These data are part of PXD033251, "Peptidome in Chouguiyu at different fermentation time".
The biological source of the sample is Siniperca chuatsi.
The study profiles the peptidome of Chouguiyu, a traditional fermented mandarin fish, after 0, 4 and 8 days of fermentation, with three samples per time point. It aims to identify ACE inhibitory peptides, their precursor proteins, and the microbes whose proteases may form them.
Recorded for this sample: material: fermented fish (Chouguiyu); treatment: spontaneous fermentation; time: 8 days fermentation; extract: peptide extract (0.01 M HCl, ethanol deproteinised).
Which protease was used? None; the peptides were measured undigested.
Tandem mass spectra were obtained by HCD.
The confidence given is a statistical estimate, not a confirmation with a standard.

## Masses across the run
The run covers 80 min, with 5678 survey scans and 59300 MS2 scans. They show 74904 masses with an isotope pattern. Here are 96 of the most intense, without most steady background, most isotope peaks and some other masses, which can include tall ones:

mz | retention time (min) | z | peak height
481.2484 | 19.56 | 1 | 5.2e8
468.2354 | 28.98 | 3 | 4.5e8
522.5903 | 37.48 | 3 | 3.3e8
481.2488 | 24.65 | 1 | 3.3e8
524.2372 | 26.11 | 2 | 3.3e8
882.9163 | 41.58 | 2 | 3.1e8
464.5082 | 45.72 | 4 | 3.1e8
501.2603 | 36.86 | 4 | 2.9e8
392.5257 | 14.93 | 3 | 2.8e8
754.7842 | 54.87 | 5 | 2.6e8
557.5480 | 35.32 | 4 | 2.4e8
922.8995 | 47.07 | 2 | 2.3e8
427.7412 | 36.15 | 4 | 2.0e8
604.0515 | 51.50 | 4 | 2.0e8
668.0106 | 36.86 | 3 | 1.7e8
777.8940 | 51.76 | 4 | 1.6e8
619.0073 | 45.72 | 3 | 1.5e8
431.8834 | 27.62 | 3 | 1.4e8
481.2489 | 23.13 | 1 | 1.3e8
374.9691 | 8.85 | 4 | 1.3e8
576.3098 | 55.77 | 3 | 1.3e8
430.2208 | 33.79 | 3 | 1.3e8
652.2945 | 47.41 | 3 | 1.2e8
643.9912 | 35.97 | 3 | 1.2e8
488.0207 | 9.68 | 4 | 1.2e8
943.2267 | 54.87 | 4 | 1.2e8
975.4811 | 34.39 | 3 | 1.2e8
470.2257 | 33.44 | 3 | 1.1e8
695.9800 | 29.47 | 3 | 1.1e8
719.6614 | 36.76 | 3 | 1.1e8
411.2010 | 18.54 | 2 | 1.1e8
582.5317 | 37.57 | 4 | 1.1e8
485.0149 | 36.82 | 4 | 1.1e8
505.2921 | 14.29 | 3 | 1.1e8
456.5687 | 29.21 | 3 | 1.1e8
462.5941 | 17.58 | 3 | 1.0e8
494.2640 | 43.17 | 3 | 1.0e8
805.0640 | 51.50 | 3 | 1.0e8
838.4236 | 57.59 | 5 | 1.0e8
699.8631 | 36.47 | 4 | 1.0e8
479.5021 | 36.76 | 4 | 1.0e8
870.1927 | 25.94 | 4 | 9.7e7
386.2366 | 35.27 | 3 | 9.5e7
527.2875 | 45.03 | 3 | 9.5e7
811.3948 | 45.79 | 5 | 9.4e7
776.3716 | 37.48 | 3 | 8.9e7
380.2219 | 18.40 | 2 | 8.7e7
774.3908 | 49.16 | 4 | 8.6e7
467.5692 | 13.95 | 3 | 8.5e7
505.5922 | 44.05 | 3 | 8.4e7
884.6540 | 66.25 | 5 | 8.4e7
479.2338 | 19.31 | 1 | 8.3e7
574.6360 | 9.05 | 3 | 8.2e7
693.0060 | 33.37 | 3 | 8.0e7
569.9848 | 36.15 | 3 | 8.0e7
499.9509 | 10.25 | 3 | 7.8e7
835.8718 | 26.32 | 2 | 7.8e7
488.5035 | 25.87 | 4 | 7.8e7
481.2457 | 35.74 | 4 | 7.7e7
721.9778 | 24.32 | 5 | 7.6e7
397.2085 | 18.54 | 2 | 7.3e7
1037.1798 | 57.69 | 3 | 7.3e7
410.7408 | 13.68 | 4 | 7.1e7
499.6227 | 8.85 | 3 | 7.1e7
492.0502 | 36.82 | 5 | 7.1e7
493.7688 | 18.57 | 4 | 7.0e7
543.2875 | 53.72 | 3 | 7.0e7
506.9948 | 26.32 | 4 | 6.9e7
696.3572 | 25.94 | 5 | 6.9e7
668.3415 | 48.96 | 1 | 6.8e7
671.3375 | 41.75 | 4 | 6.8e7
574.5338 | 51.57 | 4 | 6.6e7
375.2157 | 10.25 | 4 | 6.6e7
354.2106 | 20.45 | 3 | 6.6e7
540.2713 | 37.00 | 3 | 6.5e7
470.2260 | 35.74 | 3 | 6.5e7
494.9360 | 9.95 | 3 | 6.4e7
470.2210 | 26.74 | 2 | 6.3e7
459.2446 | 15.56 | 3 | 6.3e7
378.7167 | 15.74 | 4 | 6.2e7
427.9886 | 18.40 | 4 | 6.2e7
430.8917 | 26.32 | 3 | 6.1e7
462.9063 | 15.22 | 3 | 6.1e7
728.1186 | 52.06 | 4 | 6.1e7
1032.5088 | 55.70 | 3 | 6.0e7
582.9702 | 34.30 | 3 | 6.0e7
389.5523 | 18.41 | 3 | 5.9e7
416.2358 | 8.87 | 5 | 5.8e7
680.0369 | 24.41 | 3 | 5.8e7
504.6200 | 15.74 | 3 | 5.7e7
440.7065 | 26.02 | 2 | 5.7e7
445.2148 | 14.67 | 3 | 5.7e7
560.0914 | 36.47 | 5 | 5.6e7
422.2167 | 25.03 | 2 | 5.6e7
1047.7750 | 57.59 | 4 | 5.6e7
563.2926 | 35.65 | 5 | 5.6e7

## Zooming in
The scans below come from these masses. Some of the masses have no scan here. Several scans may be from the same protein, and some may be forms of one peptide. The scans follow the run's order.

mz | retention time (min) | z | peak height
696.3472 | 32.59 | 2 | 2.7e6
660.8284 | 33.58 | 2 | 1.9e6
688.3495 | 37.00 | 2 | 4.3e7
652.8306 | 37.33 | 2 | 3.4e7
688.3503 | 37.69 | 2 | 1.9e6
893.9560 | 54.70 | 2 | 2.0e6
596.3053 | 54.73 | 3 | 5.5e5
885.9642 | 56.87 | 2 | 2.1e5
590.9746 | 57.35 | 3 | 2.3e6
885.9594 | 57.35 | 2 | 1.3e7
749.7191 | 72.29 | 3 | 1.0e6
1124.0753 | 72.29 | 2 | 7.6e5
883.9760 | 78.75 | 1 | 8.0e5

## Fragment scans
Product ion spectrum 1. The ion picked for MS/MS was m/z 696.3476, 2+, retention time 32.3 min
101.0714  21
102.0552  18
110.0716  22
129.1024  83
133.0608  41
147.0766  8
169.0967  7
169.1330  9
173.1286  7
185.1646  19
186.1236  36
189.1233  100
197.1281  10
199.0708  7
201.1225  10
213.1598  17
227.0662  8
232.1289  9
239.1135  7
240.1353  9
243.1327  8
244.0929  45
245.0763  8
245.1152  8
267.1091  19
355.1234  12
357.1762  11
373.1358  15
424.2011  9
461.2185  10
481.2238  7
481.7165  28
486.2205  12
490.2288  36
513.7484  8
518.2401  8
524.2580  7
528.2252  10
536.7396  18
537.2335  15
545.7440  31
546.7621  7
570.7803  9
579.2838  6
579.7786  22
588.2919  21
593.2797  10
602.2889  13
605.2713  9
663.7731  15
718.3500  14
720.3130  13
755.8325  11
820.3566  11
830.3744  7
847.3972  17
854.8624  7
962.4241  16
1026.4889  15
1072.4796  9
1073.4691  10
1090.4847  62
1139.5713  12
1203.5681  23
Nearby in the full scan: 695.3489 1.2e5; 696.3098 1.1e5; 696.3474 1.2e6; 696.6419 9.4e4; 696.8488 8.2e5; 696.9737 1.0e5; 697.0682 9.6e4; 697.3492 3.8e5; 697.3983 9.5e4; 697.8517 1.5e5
Proposed peptide: GKM(+15.99)QGSLEDQIVA
How sure: 99%
Protein: Fast skeletal muscle myosin heavy chain isoform 3 (G0YU50, Siniperca chuatsi)
Fragment ions:
immonium Q: 101.0714
immonium E: 102.0552
b2-NH3: 169.0967
internal-SL-CO: 173.1286
internal-IV-CO: 185.1646
b2: 186.1236
y2: 189.1233
internal-SL: 201.1225
internal-IV: 213.1598
internal-ED-H2O: 227.0662
internal-LE: 243.1327
internal-DQ: 244.0929
internal-ED: 245.0763
internal-EDQ-H2O: 355.1234
internal-DQI: 357.1762
internal-EDQ: 373.1358
b8++: 424.2011
b4: 461.2185
b9++: 481.7165
internal-LEDQ: 486.2205
b5: 518.2401
b10-H2O++: 536.7396
b10-NH3++: 537.2335
b10++: 545.7440
b11-H2O++: 593.2797
b11++: 602.2889
b6: 605.2713
b7: 718.3500
b8-NH3: 830.3744
b8: 847.3972
b9: 962.4241
b10-CH4SO: 1026.4889
b10-H2O: 1072.4796
b10: 1090.4847
b11-CH4SO: 1139.5713
b11: 1203.5681

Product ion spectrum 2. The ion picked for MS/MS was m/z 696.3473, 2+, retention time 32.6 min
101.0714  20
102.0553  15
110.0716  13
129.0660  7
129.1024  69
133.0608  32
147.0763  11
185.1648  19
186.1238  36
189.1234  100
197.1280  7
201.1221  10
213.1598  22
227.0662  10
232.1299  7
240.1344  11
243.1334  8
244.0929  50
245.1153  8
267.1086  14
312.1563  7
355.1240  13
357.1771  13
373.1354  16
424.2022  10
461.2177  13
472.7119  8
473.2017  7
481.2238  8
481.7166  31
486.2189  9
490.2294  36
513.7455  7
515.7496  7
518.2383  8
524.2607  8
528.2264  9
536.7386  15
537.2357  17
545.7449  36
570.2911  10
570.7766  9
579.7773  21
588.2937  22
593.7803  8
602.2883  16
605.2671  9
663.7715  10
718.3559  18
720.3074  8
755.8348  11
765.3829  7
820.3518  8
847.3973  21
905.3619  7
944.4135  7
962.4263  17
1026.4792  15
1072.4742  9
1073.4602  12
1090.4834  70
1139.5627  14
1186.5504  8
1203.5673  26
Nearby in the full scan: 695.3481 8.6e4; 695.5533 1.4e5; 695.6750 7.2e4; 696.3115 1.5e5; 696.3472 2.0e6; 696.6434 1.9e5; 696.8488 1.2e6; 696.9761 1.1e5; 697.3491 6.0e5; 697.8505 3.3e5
Same precursor as scan 1 and at about the same time. The peaks in common include scan 1's b8++, b9, b9++, b10, b10++, b11, b11++ and y2.
Proposed peptide: GKM(+15.99)QGSLEDQIVA
How sure: 99%
Protein: Fast skeletal muscle myosin heavy chain isoform 3 (G0YU50, Siniperca chuatsi)
Fragment ions:
immonium Q: 101.0714
immonium E: 102.0553
internal-IV-CO: 185.1648
b2: 186.1238
y2: 189.1234
internal-SL: 201.1221
internal-IV: 213.1598
internal-LE: 243.1334
internal-DQ: 244.0929
internal-EDQ-H2O: 355.1240
internal-DQI: 357.1771
internal-EDQ: 373.1354
b8++: 424.2022
b4: 461.2177
b9-H2O++: 472.7119
b9-NH3++: 473.2017
b9++: 481.7166
internal-LEDQ: 486.2189
b5: 518.2383
b10-H2O++: 536.7386
b10-NH3++: 537.2357
b10++: 545.7449
b11++: 602.2883
b6: 605.2671
b7: 718.3559
b8: 847.3973
b9-H2O: 944.4135
b9: 962.4263
b10-CH4SO: 1026.4792
b10-H2O: 1072.4742
b10-NH3: 1073.4602
b10: 1090.4834
b11-CH4SO: 1139.5627
b11-NH3: 1186.5504
b11: 1203.5673

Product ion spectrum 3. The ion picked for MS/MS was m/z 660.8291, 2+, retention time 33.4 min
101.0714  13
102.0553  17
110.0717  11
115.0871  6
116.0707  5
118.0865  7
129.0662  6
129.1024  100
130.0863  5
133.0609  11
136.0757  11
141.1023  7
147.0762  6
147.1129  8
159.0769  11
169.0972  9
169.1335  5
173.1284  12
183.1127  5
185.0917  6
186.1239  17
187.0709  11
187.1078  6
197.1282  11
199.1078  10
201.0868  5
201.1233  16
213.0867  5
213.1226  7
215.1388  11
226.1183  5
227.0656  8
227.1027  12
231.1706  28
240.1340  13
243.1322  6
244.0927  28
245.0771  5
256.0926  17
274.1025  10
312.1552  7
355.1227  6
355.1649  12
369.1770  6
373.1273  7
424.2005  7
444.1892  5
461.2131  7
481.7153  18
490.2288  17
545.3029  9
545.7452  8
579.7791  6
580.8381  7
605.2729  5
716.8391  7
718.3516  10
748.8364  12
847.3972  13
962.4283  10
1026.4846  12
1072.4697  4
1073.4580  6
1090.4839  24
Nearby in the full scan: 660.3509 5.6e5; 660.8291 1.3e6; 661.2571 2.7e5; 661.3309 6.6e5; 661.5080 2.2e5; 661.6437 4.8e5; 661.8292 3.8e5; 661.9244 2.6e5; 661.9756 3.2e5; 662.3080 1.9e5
Against scan 2, the neutral mass is about 71.04 Da lighter. Recurring here: that scan's b6, b7, b8, b8++, b9, b9++, b10 and b10++. Moved by the same mass: scan 2's y2 to 118.0865 (y1 here).
Proposed peptide: GKM(+15.99)QGSLEDQIV
How sure: 99%
Protein: Fast skeletal muscle myosin heavy chain isoform 3 (G0YU50, Siniperca chuatsi)
Fragment ions:
immonium Q: 101.0714
immonium E: 102.0553
y1: 118.0865
b2-NH3: 169.0972
b2: 186.1239
y2: 231.1706
b8++: 424.2005
b4-NH3: 444.1892
b4: 461.2131
b9++: 481.7153
b10++: 545.7452
b6: 605.2729
b7: 718.3516
b8: 847.3972
b9: 962.4283
b10-CH4SO: 1026.4846
b10-H2O: 1072.4697
b10-NH3: 1073.4580
b10: 1090.4839

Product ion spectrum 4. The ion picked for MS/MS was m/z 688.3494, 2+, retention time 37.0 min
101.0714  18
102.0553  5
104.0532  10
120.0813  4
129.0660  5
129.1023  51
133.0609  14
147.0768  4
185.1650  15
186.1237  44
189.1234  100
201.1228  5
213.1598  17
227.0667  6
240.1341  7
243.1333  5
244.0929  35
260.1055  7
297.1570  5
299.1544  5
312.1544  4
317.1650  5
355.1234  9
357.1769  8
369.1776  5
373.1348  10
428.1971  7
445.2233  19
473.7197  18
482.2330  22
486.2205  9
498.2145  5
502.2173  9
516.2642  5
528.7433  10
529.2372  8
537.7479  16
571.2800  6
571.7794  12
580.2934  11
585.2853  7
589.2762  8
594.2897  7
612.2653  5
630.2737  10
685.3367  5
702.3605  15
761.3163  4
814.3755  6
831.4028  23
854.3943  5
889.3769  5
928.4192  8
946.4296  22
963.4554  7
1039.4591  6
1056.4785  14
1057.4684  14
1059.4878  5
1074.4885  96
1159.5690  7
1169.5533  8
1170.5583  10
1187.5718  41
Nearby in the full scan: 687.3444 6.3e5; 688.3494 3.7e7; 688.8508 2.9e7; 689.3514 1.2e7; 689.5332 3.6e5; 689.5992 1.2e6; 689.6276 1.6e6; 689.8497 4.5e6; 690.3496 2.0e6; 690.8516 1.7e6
Compared with scan 2, the neutral mass is about 16.00 Da lighter. Shared peaks include that scan's b2 and y2. Moved by the same mass: scan 2's b4 to 445.2233, b6 to 589.2762, b7 to 702.3605, b8 to 831.4028, b9 to 946.4296.
Proposed peptide: GKMQGSLEDQIVA
How sure: 99%
Protein: Fast skeletal muscle myosin heavy chain isoform 3 (G0YU50, Siniperca chuatsi)
Fragment ions:
immonium Q: 101.0714
immonium E: 102.0553
immonium M: 104.0532
internal-IV-CO: 185.1650
b2: 186.1237
y2: 189.1234
internal-SL: 201.1228
internal-IV: 213.1598
internal-LE: 243.1333
internal-DQ: 244.0929
internal-MQ: 260.1055
b3-H2O: 299.1544
b3: 317.1650
internal-EDQ-H2O: 355.1234
internal-DQI: 357.1769
internal-EDQ: 373.1348
b4-NH3: 428.1971
b4: 445.2233
b9++: 473.7197
internal-LEDQ: 486.2205
b10-H2O++: 528.7433
b10-NH3++: 529.2372
b10++: 537.7479
b11-H2O++: 585.2853
b6: 589.2762
b11++: 594.2897
b7-NH3: 685.3367
b7: 702.3605
b8-NH3: 814.3755
b8: 831.4028
b9-H2O: 928.4192
b9: 946.4296
b10-H2O: 1056.4785
b10-NH3: 1057.4684
b10: 1074.4885
b11-H2O: 1169.5533
b11-H2O M+1: 1170.5583
b11: 1187.5718

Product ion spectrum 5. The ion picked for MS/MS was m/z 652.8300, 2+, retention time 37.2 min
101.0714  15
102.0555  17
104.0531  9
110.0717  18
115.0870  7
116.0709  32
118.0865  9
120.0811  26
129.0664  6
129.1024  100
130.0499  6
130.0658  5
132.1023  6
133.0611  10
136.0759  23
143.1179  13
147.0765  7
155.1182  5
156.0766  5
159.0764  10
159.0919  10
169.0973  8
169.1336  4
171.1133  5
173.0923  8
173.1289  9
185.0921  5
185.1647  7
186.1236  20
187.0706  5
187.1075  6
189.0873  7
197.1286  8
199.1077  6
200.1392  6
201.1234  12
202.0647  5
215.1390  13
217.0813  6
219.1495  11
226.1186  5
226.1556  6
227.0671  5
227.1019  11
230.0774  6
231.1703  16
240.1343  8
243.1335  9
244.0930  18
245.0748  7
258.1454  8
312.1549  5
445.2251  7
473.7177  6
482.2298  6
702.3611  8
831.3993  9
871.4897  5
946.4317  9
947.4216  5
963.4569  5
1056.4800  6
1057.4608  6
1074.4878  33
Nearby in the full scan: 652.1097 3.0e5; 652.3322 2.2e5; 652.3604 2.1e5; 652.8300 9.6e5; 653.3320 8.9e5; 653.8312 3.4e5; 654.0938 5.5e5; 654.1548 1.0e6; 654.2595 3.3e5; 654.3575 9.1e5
Against scan 3, the neutral mass is about 16.00 Da lighter. Shared peaks include that scan's b2, y1 and y2. Shifted by that mass, divided by the ion's charge: that scan's b4 to 445.2251, b7 to 702.3611, b8 to 831.3993, b9 to 946.4317, b9++ to 473.7177.
Proposed peptide: GKMQGSLEDQIV
How sure: 99%
Protein: Fast skeletal muscle myosin heavy chain isoform 3 (G0YU50, Siniperca chuatsi)
Fragment ions:
immonium Q: 101.0714
immonium E: 102.0555
immonium M: 104.0531
y1: 118.0865
b2-NH3: 169.0973
b2: 186.1236
y2: 231.1703
internal-GSL-H2O: 240.1343
internal-GSL: 258.1454
b4: 445.2251
b9++: 473.7177
b7: 702.3611
b8: 831.3993
b9: 946.4317
b10-H2O: 1056.4800
b10-NH3: 1057.4608
b10: 1074.4878

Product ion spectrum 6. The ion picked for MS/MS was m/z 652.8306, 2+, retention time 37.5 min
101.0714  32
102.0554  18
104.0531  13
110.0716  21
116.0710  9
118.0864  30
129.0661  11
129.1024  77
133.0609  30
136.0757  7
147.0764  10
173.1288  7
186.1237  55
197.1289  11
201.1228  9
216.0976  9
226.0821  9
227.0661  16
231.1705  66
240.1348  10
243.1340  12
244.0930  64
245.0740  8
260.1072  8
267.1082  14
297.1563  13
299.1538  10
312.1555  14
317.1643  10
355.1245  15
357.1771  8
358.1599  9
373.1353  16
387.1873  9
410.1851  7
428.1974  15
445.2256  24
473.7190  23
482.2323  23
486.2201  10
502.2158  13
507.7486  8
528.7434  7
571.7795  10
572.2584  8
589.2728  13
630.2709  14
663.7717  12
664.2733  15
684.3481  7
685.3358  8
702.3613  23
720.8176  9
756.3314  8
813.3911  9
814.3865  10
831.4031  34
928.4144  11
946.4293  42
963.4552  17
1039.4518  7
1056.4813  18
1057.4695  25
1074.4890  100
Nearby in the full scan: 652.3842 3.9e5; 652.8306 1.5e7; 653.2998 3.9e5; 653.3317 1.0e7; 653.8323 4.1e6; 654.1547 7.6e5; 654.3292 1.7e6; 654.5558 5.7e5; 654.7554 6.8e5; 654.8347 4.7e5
Same precursor as scan 5 and at about the same time. Shared peaks include scan 5's b4, b7, b8, b9, b9++, b10, y1 and y2.
Proposed peptide: GKMQGSLEDQIV
How sure: 99%
Protein: Fast skeletal muscle myosin heavy chain isoform 3 (G0YU50, Siniperca chuatsi)
Fragment ions:
immonium Q: 101.0714
immonium E: 102.0554
immonium M: 104.0531
y1: 118.0864
internal-SL-CO: 173.1288
b2: 186.1237
internal-SL: 201.1228
internal-DQ-CO: 216.0976
y2: 231.1705
internal-LE: 243.1340
internal-DQ: 244.0930
internal-MQ: 260.1072
b3-H2O: 299.1538
b3: 317.1643
internal-EDQ-H2O: 355.1245
internal-DQI: 357.1771
internal-LED: 358.1599
internal-EDQ: 373.1353
internal-GSLE: 387.1873
b4-NH3: 428.1974
b4: 445.2256
b9++: 473.7190
internal-LEDQ: 486.2201
b10-H2O++: 528.7434
b6: 589.2728
b7-H2O: 684.3481
b7-NH3: 685.3358
b7: 702.3613
b8-H2O: 813.3911
b8: 831.4031
b9-H2O: 928.4144
b9: 946.4293
b10-H2O: 1056.4813
b10-NH3: 1057.4695
b10: 1074.4890

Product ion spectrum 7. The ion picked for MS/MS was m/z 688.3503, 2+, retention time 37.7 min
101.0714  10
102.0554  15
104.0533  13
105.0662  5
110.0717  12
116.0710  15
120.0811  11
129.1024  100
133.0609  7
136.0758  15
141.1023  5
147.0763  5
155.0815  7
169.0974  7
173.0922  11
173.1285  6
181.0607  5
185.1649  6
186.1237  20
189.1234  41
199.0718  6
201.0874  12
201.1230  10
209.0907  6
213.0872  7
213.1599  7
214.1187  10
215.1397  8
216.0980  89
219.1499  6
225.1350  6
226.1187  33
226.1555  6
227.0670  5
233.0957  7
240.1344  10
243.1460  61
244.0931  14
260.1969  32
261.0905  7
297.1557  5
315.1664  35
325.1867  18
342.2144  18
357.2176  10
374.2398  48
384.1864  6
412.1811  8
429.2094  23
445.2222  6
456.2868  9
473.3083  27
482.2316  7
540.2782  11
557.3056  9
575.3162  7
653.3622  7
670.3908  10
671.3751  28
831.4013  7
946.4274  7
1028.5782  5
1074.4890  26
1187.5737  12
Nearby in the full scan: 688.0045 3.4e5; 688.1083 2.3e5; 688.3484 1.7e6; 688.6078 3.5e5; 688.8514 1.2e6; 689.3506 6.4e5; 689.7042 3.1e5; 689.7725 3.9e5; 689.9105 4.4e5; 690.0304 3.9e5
The same precursor as scan 4. Recurring here: that scan's b2, b4, b8, b9, b10, b11 and y2.
Proposed peptide: GKMQGSLEDQIVA
How sure: 90%
Protein: Fast skeletal muscle myosin heavy chain isoform 3 (G0YU50, Siniperca chuatsi)
Fragment ions:
immonium Q: 101.0714
immonium E: 102.0554
immonium M: 104.0533
b2-NH3: 169.0974
b2: 186.1237
y2: 189.1234
b4: 445.2222
b8: 831.4013
b9: 946.4274
b10: 1074.4890
b11: 1187.5737

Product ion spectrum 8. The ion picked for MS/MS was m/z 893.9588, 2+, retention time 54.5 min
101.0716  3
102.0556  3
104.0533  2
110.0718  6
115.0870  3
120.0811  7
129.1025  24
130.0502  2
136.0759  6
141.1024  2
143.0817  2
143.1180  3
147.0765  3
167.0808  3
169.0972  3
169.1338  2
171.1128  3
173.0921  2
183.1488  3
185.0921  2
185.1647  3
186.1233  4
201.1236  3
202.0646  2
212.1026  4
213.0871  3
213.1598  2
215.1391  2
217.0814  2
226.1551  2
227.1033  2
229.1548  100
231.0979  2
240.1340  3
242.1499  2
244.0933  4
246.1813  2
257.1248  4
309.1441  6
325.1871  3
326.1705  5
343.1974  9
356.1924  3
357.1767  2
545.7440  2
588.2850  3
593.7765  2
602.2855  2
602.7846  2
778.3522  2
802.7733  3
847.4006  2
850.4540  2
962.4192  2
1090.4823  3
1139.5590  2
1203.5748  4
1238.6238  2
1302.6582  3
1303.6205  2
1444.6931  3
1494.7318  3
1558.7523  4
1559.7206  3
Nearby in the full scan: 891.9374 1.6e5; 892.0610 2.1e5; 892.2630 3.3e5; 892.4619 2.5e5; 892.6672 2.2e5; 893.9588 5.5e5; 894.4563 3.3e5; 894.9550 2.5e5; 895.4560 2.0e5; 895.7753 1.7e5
Against scan 1, the neutral mass is about 395.22 Da heavier. Recurring here: that scan's b2, b8, b9, b10, b10++, b11 and b11++.
Proposed peptide: GKM(+15.99)QGSLEDQIVAANPL
How sure: 99%
Protein: Fast skeletal muscle myosin heavy chain isoform 3 (G0YU50, Siniperca chuatsi)
Fragment ions:
immonium Q: 101.0716
immonium E: 102.0556
immonium M: 104.0533
internal-AA-CO: 115.0870
internal-AA: 143.0817
internal-VA-CO: 143.1180
b2-NH3: 169.0972
internal-VA: 171.1128
internal-IV-CO: 185.1647
b2: 186.1233
internal-SL: 201.1236
internal-NP: 212.1026
internal-IV: 213.1598
y2: 229.1548
internal-QI: 242.1499
internal-DQ: 244.0933
internal-AAN: 257.1248
y3-H2O: 325.1871
y3-NH3: 326.1705
y3: 343.1974
internal-VAAN: 356.1924
internal-DQI: 357.1767
b10++: 545.7440
b11-NH3++: 593.7765
b11++: 602.2855
b11++ M+1: 602.7846
b8: 847.4006
b9: 962.4192
b10: 1090.4823
b11: 1203.5748
b14: 1444.6931
b15: 1558.7523

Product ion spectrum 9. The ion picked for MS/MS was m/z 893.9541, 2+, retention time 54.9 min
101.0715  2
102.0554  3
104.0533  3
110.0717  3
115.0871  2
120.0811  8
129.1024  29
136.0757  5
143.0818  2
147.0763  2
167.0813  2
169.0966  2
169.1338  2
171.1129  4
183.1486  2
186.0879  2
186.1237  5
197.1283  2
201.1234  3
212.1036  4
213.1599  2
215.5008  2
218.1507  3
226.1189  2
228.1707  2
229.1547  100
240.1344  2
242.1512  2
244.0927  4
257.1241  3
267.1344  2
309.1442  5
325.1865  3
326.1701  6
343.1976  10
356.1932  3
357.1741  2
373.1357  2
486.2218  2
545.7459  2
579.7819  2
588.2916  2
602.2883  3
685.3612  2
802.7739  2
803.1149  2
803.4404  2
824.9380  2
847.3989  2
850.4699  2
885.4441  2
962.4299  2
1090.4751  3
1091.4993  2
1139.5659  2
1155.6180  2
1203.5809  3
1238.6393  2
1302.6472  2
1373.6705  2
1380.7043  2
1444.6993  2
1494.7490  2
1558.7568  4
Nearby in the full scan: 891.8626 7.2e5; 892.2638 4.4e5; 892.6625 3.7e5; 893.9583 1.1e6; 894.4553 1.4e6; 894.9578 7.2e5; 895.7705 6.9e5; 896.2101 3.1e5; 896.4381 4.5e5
The same precursor as scan 8 and at about the same time. The peaks in common include that scan's b9, b10, b10++, b11++, b14, b15, y2 and y3.
Proposed peptide: GKM(+15.99)QGSLEDQIVAANPL
How sure: 99%
Protein: Fast skeletal muscle myosin heavy chain isoform 3 (G0YU50, Siniperca chuatsi)
Fragment ions:
immonium Q: 101.0715
immonium E: 102.0554
immonium M: 104.0533
internal-AA-CO: 115.0871
internal-AA: 143.0818
b2-NH3: 169.0966
internal-VA: 171.1129
internal-QG: 186.0879
b2: 186.1237
internal-SL: 201.1234
internal-NP: 212.1036
internal-IV: 213.1599
y2: 229.1547
internal-QI: 242.1512
internal-DQ: 244.0927
internal-AAN: 257.1241
y3-H2O: 325.1865
y3-NH3: 326.1701
y3: 343.1976
internal-VAAN: 356.1932
internal-DQI: 357.1741
internal-EDQ: 373.1357
internal-LEDQ: 486.2218
b10++: 545.7459
b11++: 602.2883
b8: 847.3989
precursor-NH3++: 885.4441
b9: 962.4299
b10: 1090.4751
b11-CH4SO: 1139.5659
b12-CH4SO: 1238.6393
b12: 1302.6472
b13: 1373.6705
b14-CH4SO: 1380.7043
b14: 1444.6993
b15-CH4SO: 1494.7490
b15: 1558.7568

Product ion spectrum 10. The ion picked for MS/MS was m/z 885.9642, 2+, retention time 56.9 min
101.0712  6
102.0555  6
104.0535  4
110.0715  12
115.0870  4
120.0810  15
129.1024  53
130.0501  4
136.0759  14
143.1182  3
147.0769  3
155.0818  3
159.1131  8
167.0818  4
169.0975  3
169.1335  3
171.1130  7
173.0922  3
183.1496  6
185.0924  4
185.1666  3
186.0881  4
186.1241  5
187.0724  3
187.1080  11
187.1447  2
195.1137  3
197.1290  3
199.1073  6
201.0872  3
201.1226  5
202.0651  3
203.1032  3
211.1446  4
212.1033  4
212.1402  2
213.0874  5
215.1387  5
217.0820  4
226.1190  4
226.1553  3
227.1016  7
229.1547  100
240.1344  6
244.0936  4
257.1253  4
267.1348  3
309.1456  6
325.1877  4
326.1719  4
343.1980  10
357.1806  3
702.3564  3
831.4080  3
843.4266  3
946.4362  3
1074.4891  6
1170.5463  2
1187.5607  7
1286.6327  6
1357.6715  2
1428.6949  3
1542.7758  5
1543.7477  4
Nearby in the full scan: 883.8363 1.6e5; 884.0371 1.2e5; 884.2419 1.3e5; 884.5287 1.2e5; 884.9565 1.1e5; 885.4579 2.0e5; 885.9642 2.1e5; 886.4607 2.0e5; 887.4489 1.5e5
Relative to scan 9, this peptide measures about 15.98 Da lighter. Recurring here: that scan's b2, y2 and y3. Moved by the same mass: that scan's b8 to 831.4080, b9 to 946.4362, b10 to 1074.4891, b13 to 1357.6715, b14 to 1428.6949.
Proposed peptide: GKMQGSLEDQIVAANPL
How sure: 90%
Protein: Fast skeletal muscle myosin heavy chain isoform 3 (G0YU50, Siniperca chuatsi)
Fragment ions:
immonium Q: 101.0712
immonium E: 102.0555
immonium M: 104.0535
b2-NH3: 169.0975
b2: 186.1241
y2-H2O: 211.1446
y2: 229.1547
internal-AAN: 257.1253
y3-H2O: 325.1877
y3-NH3: 326.1719
y3: 343.1980
b7: 702.3564
b8: 831.4080
b9: 946.4362
b10: 1074.4891
b11-NH3: 1170.5463
b11: 1187.5607
b12: 1286.6327
b13: 1357.6715
b14: 1428.6949
b15: 1542.7758

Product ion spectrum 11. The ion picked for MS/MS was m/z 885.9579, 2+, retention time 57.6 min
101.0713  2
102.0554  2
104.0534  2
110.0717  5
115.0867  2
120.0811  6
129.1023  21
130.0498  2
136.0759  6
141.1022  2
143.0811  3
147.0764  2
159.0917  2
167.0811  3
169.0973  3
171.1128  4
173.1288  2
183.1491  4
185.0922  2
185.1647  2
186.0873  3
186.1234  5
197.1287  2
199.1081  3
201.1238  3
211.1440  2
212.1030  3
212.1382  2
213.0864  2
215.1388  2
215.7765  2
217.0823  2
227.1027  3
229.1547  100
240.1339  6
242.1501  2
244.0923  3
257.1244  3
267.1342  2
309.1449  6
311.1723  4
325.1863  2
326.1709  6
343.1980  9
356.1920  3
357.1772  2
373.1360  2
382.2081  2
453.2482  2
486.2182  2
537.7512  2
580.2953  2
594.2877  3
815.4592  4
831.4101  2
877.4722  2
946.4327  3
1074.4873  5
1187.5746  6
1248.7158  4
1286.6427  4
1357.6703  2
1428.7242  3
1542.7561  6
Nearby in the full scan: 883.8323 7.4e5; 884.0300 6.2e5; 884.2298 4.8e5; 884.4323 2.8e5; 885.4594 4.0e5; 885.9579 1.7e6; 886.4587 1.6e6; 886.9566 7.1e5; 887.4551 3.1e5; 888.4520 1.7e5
The same precursor as scan 10. The peaks in common include scan 10's b10, b11, b12, b13, b14, b15, y2 and y3.
Proposed peptide: GKMQGSLEDQIVAANPL
How sure: 99%
Protein: Fast skeletal muscle myosin heavy chain isoform 3 (G0YU50, Siniperca chuatsi)
Fragment ions:
immonium Q: 101.0713
immonium E: 102.0554
immonium M: 104.0534
internal-AA-CO: 115.0867
internal-AA: 143.0811
b2-NH3: 169.0973
internal-VA: 171.1128
internal-SL-CO: 173.1288
internal-QG: 186.0873
b2: 186.1234
internal-SL: 201.1238
y2-H2O: 211.1440
internal-NP: 212.1030
y2: 229.1547
internal-QI: 242.1501
internal-DQ: 244.0923
internal-AAN: 257.1244
y3-H2O: 325.1863
y3-NH3: 326.1709
y3: 343.1980
internal-VAAN: 356.1920
internal-DQI: 357.1772
internal-EDQ: 373.1360
internal-LEDQ: 486.2182
b10++: 537.7512
b11++: 594.2877
b8: 831.4101
b9: 946.4327
b10: 1074.4873
b11: 1187.5746
b12: 1286.6427
b13: 1357.6703
b14: 1428.7242
b15: 1542.7561

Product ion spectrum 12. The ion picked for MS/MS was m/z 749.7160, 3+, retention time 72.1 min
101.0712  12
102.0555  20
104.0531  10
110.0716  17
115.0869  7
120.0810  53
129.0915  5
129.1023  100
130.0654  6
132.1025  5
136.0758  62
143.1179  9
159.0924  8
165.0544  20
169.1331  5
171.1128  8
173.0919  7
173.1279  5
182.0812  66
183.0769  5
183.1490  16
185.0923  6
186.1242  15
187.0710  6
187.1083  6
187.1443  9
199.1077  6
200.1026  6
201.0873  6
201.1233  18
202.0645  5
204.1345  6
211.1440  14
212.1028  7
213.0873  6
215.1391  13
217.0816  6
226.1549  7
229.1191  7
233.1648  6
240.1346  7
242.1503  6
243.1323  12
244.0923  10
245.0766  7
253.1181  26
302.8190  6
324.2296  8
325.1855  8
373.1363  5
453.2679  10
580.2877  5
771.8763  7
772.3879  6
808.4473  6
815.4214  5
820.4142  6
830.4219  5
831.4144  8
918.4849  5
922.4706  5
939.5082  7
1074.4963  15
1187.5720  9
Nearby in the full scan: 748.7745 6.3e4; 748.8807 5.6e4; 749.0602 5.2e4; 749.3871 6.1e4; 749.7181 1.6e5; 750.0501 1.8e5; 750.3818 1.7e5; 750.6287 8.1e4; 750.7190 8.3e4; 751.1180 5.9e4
Compared with scan 10, the neutral mass is about 476.21 Da heavier. The peaks in common include that scan's b2, b8, b10 and b11.
Proposed peptide: GKMQGSLEDQIVAANPLLEAY
How sure: 90%
Protein: Fast skeletal muscle myosin heavy chain isoform 3 (G0YU50, Siniperca chuatsi)
Fragment ions:
immonium Q: 101.0712
immonium E: 102.0555
immonium M: 104.0531
immonium Y: 136.0758
y1: 182.0812
b2: 186.1242
internal-VAA: 242.1503
y2: 253.1181
internal-PLL: 324.2296
internal-NPL: 325.1855
internal-EDQ: 373.1363
internal-PLLE: 453.2679
b15++: 771.8763
b16++: 820.4142
b8: 831.4144
b10: 1074.4963
b11: 1187.5720

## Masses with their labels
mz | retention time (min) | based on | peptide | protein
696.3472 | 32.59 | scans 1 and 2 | GKM(+15.99)QGSLEDQIVA | Fast skeletal muscle myosin heavy chain isoform 3 (G0YU50)
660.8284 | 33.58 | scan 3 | GKM(+15.99)QGSLEDQIV | Fast skeletal muscle myosin heavy chain isoform 3 (G0YU50)
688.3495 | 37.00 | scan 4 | GKMQGSLEDQIVA | Fast skeletal muscle myosin heavy chain isoform 3 (G0YU50)
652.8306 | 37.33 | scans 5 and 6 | GKMQGSLEDQIV | Fast skeletal muscle myosin heavy chain isoform 3 (G0YU50)
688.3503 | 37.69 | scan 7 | GKMQGSLEDQIVA | Fast skeletal muscle myosin heavy chain isoform 3 (G0YU50)
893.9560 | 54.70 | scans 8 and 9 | GKM(+15.99)QGSLEDQIVAANPL | Fast skeletal muscle myosin heavy chain isoform 3 (G0YU50)
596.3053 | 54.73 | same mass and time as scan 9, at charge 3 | GKM(+15.99)QGSLEDQIVAANPL | Fast skeletal muscle myosin heavy chain isoform 3 (G0YU50)
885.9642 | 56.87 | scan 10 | GKMQGSLEDQIVAANPL | Fast skeletal muscle myosin heavy chain isoform 3 (G0YU50)
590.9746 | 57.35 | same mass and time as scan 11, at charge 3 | GKMQGSLEDQIVAANPL | Fast skeletal muscle myosin heavy chain isoform 3 (G0YU50)
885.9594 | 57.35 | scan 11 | GKMQGSLEDQIVAANPL | Fast skeletal muscle myosin heavy chain isoform 3 (G0YU50)
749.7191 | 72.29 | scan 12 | GKMQGSLEDQIVAANPLLEAY | Fast skeletal muscle myosin heavy chain isoform 3 (G0YU50)
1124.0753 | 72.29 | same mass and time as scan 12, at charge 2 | GKMQGSLEDQIVAANPLLEAY | Fast skeletal muscle myosin heavy chain isoform 3 (G0YU50)
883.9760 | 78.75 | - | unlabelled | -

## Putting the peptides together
- Scans 1, 2, 3, 4, 5, 6, 7, 8, 9, 10, 11 and 12: 4 peptides of Fast skeletal muscle myosin heavy chain isoform 3 (G0YU50, Siniperca chuatsi). These scans cover residues 212-232 of its 1937 residues.